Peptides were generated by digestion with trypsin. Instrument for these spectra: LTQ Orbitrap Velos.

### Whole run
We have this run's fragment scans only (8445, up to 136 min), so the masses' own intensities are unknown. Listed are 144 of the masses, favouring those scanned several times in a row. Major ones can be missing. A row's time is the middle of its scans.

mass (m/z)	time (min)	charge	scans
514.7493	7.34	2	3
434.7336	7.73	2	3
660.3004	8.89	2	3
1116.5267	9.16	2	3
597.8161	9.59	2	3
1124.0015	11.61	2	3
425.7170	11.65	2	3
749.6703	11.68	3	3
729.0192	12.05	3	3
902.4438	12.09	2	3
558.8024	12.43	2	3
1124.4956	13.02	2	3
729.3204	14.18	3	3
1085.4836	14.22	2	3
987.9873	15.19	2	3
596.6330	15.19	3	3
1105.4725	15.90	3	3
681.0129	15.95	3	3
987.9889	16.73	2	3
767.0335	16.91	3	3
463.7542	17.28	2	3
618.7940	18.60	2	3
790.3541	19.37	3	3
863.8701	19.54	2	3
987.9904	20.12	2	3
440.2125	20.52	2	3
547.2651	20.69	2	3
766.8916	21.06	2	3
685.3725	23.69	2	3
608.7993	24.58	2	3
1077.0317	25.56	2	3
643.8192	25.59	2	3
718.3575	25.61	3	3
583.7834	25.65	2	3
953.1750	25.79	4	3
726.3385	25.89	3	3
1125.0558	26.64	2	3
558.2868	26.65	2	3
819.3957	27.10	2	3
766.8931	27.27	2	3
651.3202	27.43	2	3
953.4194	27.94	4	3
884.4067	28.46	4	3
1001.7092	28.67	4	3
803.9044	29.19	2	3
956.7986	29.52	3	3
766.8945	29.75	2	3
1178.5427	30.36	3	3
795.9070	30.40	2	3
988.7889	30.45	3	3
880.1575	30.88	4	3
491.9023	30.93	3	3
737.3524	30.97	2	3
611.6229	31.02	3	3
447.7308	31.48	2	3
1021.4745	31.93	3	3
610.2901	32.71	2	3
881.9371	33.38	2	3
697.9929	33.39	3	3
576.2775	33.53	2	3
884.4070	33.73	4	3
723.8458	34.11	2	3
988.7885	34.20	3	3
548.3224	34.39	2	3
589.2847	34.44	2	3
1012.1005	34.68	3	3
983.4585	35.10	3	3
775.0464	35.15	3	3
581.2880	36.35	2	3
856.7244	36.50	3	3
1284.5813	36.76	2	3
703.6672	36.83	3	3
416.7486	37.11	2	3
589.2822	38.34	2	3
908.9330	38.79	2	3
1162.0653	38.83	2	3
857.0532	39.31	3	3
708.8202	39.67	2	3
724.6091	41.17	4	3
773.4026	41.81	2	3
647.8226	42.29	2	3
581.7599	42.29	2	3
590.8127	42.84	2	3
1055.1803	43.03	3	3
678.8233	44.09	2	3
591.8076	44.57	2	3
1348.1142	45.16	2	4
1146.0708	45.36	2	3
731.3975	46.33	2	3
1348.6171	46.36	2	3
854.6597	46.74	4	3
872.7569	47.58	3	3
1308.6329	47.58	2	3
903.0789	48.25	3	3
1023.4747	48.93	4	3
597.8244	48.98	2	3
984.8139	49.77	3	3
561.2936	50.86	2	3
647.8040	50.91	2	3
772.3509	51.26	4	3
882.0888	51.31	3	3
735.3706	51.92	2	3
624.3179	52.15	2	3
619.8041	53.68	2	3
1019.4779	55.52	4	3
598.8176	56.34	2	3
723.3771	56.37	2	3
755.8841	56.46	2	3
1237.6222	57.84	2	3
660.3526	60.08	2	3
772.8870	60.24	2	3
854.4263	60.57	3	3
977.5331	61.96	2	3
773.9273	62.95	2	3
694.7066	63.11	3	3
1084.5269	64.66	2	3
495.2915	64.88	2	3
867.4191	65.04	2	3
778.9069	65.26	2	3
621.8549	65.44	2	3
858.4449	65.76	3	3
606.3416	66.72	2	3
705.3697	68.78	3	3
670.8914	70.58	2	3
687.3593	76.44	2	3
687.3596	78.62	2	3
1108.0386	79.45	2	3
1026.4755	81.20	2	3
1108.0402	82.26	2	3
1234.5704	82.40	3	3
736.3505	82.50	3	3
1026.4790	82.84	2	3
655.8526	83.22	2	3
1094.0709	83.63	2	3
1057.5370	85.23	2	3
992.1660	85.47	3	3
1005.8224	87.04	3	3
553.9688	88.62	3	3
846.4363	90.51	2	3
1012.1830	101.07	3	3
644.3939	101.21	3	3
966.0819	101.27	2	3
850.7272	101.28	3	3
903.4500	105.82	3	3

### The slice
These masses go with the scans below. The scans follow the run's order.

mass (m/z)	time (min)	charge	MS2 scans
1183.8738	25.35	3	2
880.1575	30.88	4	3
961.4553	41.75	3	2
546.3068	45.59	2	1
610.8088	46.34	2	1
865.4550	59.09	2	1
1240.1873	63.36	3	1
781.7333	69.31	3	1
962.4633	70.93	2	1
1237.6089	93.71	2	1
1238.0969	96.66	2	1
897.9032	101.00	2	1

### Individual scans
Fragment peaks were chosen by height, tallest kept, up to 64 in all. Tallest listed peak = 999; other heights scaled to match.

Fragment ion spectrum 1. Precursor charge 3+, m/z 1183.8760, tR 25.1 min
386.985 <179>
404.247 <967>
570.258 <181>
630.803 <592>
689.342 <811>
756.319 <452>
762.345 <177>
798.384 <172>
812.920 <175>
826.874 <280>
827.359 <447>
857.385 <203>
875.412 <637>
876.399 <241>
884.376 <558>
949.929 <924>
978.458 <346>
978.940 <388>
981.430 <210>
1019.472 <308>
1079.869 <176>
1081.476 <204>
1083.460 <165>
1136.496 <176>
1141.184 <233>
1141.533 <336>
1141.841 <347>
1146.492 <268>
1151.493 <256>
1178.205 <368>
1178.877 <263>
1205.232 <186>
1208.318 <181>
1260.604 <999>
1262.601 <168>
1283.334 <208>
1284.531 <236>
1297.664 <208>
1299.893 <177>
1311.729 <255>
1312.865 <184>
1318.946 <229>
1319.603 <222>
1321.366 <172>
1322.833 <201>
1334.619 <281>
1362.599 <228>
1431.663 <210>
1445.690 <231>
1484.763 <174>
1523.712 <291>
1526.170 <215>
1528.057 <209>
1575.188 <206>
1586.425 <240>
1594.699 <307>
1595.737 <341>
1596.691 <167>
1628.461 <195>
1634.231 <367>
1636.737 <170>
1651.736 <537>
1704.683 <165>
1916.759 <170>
Peak assignments: y4 at 404.247, b6 at 570.258, y7 at 689.342, b8 at 756.319, b17(2+) at 762.345, b9 at 827.359, y9-H2O at 857.385, y9 at 875.412, b10 at 884.376, y20(2+) at 949.929, y21(2+) at 978.458, b11 at 981.430, y37(3+) at 1141.184, b13 at 1151.493, precursor-NH3(3+) at 1178.205, b15 at 1319.603, b17 at 1523.712, b18 at 1594.699, b19 at 1651.736
Ranking:
1) GAP(ox)GDRGEAGPP(ox)GPAGFAGP(ox)P(ox)GADGQP(ox)GAKGEP(ox)GDTGVK (prob. 0.35)

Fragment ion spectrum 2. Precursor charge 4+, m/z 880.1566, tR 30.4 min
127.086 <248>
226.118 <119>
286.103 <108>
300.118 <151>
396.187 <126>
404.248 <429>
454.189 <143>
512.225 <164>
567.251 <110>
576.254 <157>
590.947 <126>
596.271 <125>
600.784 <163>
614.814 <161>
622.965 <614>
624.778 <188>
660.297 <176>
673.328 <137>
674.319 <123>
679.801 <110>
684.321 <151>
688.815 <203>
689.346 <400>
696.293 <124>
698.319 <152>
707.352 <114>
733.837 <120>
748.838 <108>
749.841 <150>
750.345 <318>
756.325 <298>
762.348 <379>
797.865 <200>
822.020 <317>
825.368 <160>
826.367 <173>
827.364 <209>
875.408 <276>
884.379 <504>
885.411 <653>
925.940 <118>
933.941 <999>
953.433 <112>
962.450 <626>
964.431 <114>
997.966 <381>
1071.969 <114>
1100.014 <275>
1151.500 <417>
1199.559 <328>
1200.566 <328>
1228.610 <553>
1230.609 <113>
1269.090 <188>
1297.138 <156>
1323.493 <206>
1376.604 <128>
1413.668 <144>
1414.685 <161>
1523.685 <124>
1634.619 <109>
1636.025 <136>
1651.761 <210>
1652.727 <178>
Peak assignments: internal-QP at 226.118, internal-P(ox)GD at 286.103, internal-GEP(ox) at 300.118, internal-P(ox)GPAG at 396.187, y4 at 404.248, internal-PP(ox)GAD at 454.189, b13-H2O(2+) at 567.251, b13(2+) at 576.254, y13(2+) at 614.814, y20(3+) at 622.965, b14(2+) at 624.778, b15(2+) at 660.297, b16-H2O(2+) at 679.801, b16(2+) at 688.815, y7 at 689.346, y15(2+) at 707.352, b8 at 756.325, b17(2+) at 762.348, b18(2+) at 797.865, b19(2+) at 826.367, b9 at 827.364, y9 at 875.408, b10 at 884.379, y19(2+) at 885.411, y20(2+) at 933.941, y21-H2O(2+) at 953.433, y21(2+) at 962.450, y22(2+) at 997.966, y24(2+) at 1100.014, b13 at 1151.500, y13 at 1228.610, y28(2+) at 1269.090, b16 at 1376.604, b17 at 1523.685, b19 at 1651.761
Ranking:
1) GAP(ox)GDRGEAGPP(ox)GPAGFAGPP(ox)GADGQPGAKGEP(ox)GDTGVK (prob. 0.30)

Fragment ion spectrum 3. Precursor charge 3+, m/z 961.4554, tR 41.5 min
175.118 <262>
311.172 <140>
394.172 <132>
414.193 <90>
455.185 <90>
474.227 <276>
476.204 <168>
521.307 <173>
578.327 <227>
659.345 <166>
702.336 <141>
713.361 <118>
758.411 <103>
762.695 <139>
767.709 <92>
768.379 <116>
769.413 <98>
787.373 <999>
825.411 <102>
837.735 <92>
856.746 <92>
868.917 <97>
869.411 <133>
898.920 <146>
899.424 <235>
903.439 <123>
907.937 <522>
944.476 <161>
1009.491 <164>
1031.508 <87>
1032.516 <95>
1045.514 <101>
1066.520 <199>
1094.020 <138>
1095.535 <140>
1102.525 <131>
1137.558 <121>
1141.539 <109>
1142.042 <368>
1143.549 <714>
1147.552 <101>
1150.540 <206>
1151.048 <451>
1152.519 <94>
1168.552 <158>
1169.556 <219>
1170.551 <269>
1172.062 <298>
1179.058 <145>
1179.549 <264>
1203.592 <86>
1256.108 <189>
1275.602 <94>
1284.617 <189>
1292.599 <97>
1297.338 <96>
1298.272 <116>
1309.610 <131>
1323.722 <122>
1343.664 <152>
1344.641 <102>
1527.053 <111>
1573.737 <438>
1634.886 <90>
Peak assignments: y1 at 175.118, y4 at 474.227, y6 at 659.345, y14(2+) at 702.336, y7 at 758.411, y16(2+) at 787.373, y27(3+) at 856.746, y9 at 944.476, y10 at 1045.514, y23(2+) at 1143.549, y24(2+) at 1172.062, y12 at 1203.592, y26(2+) at 1256.108, y27-H2O(2+) at 1275.602, y27(2+) at 1284.617, b14-NH3 at 1292.599, b14 at 1309.610, y16 at 1573.737
Ranking:
1) GEQGPAGPP(ox)GFQGLP(ox)GP(ox)SGTTGEVGKP(ox)GER (prob. 0.35)

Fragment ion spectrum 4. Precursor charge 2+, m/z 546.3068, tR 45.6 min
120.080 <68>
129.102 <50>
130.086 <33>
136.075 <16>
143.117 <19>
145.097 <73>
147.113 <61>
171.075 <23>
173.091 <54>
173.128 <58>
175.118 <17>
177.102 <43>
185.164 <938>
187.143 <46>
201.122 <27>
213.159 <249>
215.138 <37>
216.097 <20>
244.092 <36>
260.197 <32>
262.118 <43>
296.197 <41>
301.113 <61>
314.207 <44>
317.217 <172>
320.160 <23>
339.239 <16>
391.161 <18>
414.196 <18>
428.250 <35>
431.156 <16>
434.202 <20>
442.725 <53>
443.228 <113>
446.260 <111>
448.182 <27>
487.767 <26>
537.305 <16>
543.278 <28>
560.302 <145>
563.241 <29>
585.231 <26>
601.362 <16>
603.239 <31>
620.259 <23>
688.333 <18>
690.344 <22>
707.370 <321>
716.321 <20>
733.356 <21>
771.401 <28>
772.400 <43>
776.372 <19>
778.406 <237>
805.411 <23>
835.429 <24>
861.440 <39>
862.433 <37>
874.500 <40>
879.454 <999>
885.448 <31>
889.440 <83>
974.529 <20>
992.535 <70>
Peak assignments: F immonium at 120.080, y1-H2O at 129.102, y1-NH3 at 130.086, internal-TA-CO at 145.097, y1 at 147.113, internal-TA at 173.091, a2 at 185.164, internal-IT-CO at 187.143, b2 at 213.159, internal-IT at 215.138, internal-NE-CO at 216.097, internal-NE at 244.092, y2 at 260.197, internal-FN at 262.118, b3-H2O at 296.197, internal-NEG at 301.113, b3 at 314.207, y3 at 317.217, internal-TAF at 320.160, internal-FNE at 391.161, internal-NEGL at 414.196, y4-H2O at 428.250, internal-TAFN at 434.202, y4 at 446.260, internal-FNEG at 448.182, y9-H2O(2+) at 487.767, precursor-H2O(2+) at 537.305, y5-NH3 at 543.278, y5 at 560.302, y6-NH3 at 690.344, y6 at 707.370, y7 at 778.406, y8-H2O at 861.440, y8-NH3 at 862.433, y8 at 879.454, y9-H2O at 974.529, y9 at 992.535
Ranking:
1) VITAFNEGLK (prob. 0.99)

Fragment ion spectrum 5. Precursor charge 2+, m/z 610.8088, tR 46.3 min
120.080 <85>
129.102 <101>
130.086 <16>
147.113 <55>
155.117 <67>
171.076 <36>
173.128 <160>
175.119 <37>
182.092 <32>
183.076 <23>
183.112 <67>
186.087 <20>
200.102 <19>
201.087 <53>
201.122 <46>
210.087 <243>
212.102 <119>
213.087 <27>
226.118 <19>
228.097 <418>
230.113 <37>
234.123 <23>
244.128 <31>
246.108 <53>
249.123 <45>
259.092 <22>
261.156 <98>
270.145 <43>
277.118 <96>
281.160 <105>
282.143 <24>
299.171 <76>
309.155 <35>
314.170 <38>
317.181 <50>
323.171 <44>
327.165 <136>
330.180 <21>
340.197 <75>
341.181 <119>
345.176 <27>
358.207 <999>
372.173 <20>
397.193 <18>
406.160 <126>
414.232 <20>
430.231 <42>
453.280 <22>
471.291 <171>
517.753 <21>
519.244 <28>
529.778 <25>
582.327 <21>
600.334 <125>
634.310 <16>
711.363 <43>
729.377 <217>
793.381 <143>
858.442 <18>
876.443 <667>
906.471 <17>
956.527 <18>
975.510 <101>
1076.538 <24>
Peak assignments: F immonium at 120.080, y1-H2O at 129.102, y1-NH3 at 130.086, y1 at 147.113, internal-TV-CO at 173.128, internal-TV-H2O at 183.112, internal-TV at 201.122, internal-PN at 212.102, b3-H2O at 228.097, y2-NH3 at 244.128, b3 at 246.108, internal-FE-CO at 249.123, internal-EE at 259.092, y2 at 261.156, internal-FE at 277.118, a4 at 317.181, b4-H2O at 327.165, y3-H2O at 340.197, y3-NH3 at 341.181, b4 at 345.176, y3 at 358.207, internal-EEL at 372.173, internal-FEE at 406.160, y4-H2O at 453.280, y4 at 471.291, internal-FEEL at 519.244, y9-H2O(2+) at 529.778, y5-H2O at 582.327, y5 at 600.334, y6-H2O at 711.363, y6 at 729.377, y7 at 876.443, y8 at 975.510
Ranking:
1) GSTVFEELPNK (prob. 0.99)

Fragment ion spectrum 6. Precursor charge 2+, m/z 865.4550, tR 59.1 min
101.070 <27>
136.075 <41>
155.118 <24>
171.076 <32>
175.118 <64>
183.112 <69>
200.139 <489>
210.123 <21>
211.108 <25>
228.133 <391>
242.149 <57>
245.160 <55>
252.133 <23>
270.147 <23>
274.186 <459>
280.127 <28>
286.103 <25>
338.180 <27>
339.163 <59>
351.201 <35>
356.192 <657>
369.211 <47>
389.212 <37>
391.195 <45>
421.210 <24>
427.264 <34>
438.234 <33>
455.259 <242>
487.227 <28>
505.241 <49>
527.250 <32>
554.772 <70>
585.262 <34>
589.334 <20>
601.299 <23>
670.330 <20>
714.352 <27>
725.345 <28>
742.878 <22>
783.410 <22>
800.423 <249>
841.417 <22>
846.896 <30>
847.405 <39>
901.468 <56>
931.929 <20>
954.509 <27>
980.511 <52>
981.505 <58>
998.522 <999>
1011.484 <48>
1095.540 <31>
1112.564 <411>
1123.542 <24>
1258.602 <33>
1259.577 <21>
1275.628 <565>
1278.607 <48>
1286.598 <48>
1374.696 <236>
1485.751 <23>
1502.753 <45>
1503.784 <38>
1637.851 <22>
Peak assignments: Q immonium at 101.070, Y immonium at 136.075, y1 at 175.118, a2 at 200.139, b2-H2O at 210.123, b2-NH3 at 211.108, b2 at 228.133, internal-IQ at 242.149, y2 at 274.186, b3-H2O at 338.180, b3-NH3 at 339.163, b3 at 356.192, y3 at 389.212, internal-QVY at 391.195, a4 at 427.264, b4-NH3 at 438.234, b4 at 455.259, internal-QVYN at 505.241, b5-NH3 at 601.299, b6-H2O at 714.352, y13-H2O(2+) at 742.878, y7 at 800.423, y8 at 901.468, y9-H2O at 980.511, y9-NH3 at 981.505, y9 at 998.522, y10-NH3 at 1095.540, y10 at 1112.564, b10-H2O at 1123.542, y11-NH3 at 1258.602, y11 at 1275.628, y12 at 1374.696, y13 at 1502.753
Ranking:
1) NIQVYNPTPNSLDVR (prob. 0.90)

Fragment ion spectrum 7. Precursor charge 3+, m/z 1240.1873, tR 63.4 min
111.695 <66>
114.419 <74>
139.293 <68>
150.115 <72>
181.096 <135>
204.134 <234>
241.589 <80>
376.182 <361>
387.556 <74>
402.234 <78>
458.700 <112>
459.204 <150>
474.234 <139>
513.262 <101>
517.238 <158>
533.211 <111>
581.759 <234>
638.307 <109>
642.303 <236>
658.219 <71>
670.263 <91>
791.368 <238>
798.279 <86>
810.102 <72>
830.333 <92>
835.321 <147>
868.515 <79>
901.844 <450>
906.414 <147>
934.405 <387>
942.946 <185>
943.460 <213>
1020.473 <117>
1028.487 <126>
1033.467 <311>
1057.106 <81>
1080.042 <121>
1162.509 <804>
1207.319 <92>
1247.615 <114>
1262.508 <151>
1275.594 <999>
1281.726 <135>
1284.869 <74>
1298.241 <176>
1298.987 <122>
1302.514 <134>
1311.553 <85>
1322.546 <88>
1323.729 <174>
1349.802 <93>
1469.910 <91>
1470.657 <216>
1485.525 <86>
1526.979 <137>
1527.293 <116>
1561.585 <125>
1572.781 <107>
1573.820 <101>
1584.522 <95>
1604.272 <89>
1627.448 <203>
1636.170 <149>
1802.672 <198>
Peak assignments: y2 at 204.134, y4 at 376.182, b9-H2O(2+) at 458.700, internal-PTVSQ at 513.262, b10(2+) at 517.238, b4 at 533.211, b11(2+) at 581.759, b12(2+) at 638.307, internal-PTVSQE at 642.303, b8 at 835.321, y17(2+) at 901.844, b9 at 934.405, b10 at 1033.467, b11 at 1162.509, b12 at 1275.594, y14 at 1561.585, b15 at 1572.781, y17 at 1802.672
Ranking:
1) RC(cam)SETGGSVVELPTVSQEPSGPSDSETDC(cam)MYGN(deam)GK (prob. 0.85)

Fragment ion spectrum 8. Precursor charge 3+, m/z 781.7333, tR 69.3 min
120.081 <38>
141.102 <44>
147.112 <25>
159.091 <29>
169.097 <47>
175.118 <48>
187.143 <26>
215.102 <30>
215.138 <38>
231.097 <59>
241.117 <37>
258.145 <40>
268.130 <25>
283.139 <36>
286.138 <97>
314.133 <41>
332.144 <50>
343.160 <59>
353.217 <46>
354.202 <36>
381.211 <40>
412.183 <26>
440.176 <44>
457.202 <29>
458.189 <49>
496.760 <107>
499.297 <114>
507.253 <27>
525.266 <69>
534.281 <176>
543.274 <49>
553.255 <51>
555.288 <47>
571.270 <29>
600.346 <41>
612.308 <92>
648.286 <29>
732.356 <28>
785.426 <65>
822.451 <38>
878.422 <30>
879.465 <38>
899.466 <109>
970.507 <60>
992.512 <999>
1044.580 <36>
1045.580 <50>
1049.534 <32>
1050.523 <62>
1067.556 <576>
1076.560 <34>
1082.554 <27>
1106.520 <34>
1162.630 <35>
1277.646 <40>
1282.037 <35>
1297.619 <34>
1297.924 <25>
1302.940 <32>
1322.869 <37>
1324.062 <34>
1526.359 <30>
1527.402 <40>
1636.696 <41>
Peak assignments: F immonium at 120.081, y1 at 175.118, b2 at 231.097, internal-PAN at 283.139, internal-VDA at 286.138, b3-H2O at 314.133, b3 at 332.144, internal-QVD at 343.160, internal-AIPA at 353.217, y4 at 499.297, y10(2+) at 534.281, y5 at 600.346, b7-H2O at 732.356, y7 at 785.426, b8 at 878.422, y8 at 899.466, y9 at 970.507, y10-NH3 at 1050.523, y10 at 1067.556, y11-H2O at 1162.630
Ranking:
1) TETITGFQVDAIPANGQTPVQR (prob. 0.90)

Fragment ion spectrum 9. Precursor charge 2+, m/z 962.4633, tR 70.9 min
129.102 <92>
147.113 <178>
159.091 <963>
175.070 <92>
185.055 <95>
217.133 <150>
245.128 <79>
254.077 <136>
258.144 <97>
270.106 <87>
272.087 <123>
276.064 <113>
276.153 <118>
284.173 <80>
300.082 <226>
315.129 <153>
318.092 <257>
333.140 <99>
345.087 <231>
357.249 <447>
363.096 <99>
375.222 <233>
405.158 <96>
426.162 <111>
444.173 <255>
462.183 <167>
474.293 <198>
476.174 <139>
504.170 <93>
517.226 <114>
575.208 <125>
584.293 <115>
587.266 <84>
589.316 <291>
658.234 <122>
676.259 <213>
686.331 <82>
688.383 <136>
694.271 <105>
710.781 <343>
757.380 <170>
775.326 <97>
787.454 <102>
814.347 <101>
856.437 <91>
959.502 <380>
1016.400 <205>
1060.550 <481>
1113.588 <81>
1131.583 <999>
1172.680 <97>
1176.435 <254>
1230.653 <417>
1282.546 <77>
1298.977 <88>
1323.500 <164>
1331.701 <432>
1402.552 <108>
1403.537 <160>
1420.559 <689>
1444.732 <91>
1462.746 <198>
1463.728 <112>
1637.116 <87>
Peak assignments: y1-H2O at 129.102, y1 at 147.113, b2 at 175.070, y2-H2O at 258.144, y2 at 276.153, b4-H2O at 315.129, b4 at 333.140, y3 at 375.222, b5-H2O at 444.173, b5 at 462.183, y4 at 474.293, b6-H2O at 575.208, y5 at 589.316, b7-H2O at 676.259, y6 at 688.383, b7 at 694.271, b8-H2O at 775.326, y7 at 787.454, y9 at 959.502, y10 at 1060.550, y11-H2O at 1113.588, y11 at 1131.583, y12 at 1230.653, y13 at 1331.701, y14-H2O at 1444.732, y14 at 1462.746
Ranking:
1) SSGTEMTVATGDVVDVVEK (prob. 0.99)

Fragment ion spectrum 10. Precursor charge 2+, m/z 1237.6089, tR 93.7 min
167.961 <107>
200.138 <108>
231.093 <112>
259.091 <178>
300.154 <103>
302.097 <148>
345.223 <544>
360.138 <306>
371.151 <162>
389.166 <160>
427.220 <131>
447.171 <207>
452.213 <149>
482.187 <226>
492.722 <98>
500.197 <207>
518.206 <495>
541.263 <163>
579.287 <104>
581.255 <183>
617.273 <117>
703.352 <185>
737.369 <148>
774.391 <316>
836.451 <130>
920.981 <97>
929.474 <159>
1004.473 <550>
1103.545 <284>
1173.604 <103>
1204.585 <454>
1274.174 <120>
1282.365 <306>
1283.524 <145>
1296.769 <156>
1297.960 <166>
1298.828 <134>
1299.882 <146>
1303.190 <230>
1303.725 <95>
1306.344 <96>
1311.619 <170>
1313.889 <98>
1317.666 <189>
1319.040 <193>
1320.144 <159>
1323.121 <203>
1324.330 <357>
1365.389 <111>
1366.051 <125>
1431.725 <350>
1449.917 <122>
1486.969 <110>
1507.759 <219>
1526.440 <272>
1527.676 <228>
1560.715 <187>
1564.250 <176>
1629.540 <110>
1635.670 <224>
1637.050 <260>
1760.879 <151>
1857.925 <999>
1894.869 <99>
Peak assignments: internal-EE at 259.091, y3 at 345.223, internal-TEE at 360.138, b4-H2O at 371.151, b4 at 389.166, internal-PSLE at 427.220, internal-STEE at 447.171, b5-H2O at 500.197, b5 at 518.206, internal-PSLEN at 541.263, b6 at 617.273, y6 at 703.352, y7 at 774.391, y17(2+) at 929.474, y9 at 1004.473, y10 at 1103.545, y11 at 1204.585, y12 at 1317.666, y13 at 1431.725, y16 at 1760.879, y17 at 1857.925
Ranking:
1) ASTEEVPSLENLTVTEAGWDGLR (prob. 0.99)

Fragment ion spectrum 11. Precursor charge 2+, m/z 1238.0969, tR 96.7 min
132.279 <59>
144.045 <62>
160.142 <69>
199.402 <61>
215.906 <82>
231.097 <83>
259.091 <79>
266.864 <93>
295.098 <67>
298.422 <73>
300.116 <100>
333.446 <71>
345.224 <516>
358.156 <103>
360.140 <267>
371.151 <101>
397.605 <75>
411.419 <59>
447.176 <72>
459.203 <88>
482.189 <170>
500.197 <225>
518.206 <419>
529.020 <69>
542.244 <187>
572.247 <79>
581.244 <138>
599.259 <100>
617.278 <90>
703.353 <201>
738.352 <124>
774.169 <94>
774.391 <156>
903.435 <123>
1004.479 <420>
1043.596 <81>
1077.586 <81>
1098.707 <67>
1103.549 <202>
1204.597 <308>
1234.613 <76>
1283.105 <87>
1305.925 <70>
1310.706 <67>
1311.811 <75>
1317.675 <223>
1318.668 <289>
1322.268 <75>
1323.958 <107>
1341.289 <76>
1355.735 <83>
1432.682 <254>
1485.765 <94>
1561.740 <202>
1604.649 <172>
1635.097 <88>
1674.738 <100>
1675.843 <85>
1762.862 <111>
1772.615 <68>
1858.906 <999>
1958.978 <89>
Relative to scan 10, the neutral mass is about 0.98 Da heavier. Shared peaks include scan 10's b6, y3, y6, y7, y9, y10, y11 and y12. Moved by the same mass: that scan's y13 to 1432.682, y17 to 1858.906.
Peak assignments: internal-TE at 231.097, internal-EE at 259.091, y3 at 345.224, internal-TEE at 360.140, b4-H2O at 371.151, b5-H2O at 500.197, b5 at 518.206, internal-PSLEN(deam) at 542.244, b6-H2O at 599.259, b6 at 617.278, y6 at 703.353, y7 at 774.391, y8 at 903.435, y9 at 1004.479, y10 at 1103.549, y11 at 1204.597, y12 at 1317.675, y12 iso1 at 1318.668, y13 at 1432.682, y14 at 1561.740, y17 at 1858.906
Ranking:
1) ASTEEVPSLEN(deam)LTVTEAGWDGLR (prob. 0.98)

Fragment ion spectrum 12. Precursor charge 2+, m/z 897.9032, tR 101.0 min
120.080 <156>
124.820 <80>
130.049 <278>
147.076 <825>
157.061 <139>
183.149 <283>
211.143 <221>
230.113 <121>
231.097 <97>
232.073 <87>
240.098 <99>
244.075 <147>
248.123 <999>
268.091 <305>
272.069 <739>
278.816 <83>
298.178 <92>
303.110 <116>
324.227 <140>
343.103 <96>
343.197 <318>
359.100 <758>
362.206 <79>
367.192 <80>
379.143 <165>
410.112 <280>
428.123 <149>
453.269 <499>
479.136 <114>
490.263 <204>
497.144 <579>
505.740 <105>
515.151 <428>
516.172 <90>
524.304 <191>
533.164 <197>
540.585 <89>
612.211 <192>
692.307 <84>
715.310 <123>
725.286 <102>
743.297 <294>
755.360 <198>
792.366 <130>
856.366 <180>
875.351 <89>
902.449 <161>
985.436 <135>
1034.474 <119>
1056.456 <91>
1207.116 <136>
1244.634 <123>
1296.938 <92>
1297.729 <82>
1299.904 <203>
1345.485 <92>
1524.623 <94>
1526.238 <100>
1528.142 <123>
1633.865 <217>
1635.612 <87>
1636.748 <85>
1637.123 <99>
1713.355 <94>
Peak assignments: F immonium at 120.080, y1-NH3 at 130.049, y1 at 147.076, internal-PL-CO at 183.149, internal-PL at 211.143, y2-H2O at 230.113, y2-NH3 at 231.097, internal-AC(cam) at 232.073, a2 at 244.075, y2 at 248.123, b2 at 272.069, internal-AC(cam)A at 303.110, internal-PLL at 324.227, y3-H2O at 343.197, b3 at 359.100, internal-FLT at 362.206, internal-C(cam)AF at 379.143, b4-H2O at 428.123, internal-PLLE at 453.269, y4-H2O at 490.263, b5-H2O at 515.151, internal-PLLEA at 524.304, b5 at 533.164, b6-H2O at 612.211, a7 at 715.310, b7-H2O at 725.286, b7 at 743.297, y7-H2O at 792.366, b9 at 985.436, b10 at 1056.456, y11-H2O at 1244.634
Ranking:
1) (pyro)-QC(cam)SSSPLLEAC(cam)AFLTQ (prob. 0.99)

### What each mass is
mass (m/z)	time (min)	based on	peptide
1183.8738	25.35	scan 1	GAP(ox)GDRGEAGPP(ox)GPAGFAGP(ox)P(ox)GADGQP(ox)GAKGEP(ox)GDTGVK (only a guess)
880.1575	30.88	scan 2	GAP(ox)GDRGEAGPP(ox)GPAGFAGPP(ox)GADGQPGAKGEP(ox)GDTGVK (only a guess)
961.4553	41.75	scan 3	GEQGPAGPP(ox)GFQGLP(ox)GP(ox)SGTTGEVGKP(ox)GER (only a guess)
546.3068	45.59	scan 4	VITAFNEGLK
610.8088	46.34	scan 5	GSTVFEELPNK
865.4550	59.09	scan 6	NIQVYNPTPNSLDVR
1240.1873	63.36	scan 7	RC(cam)SETGGSVVELPTVSQEPSGPSDSETDC(cam)MYGN(deam)GK
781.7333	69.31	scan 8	TETITGFQVDAIPANGQTPVQR
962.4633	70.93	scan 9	SSGTEMTVATGDVVDVVEK
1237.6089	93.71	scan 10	ASTEEVPSLENLTVTEAGWDGLR
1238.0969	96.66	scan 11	ASTEEVPSLEN(deam)LTVTEAGWDGLR
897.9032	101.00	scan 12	(pyro)-QC(cam)SSSPLLEAC(cam)AFLTQ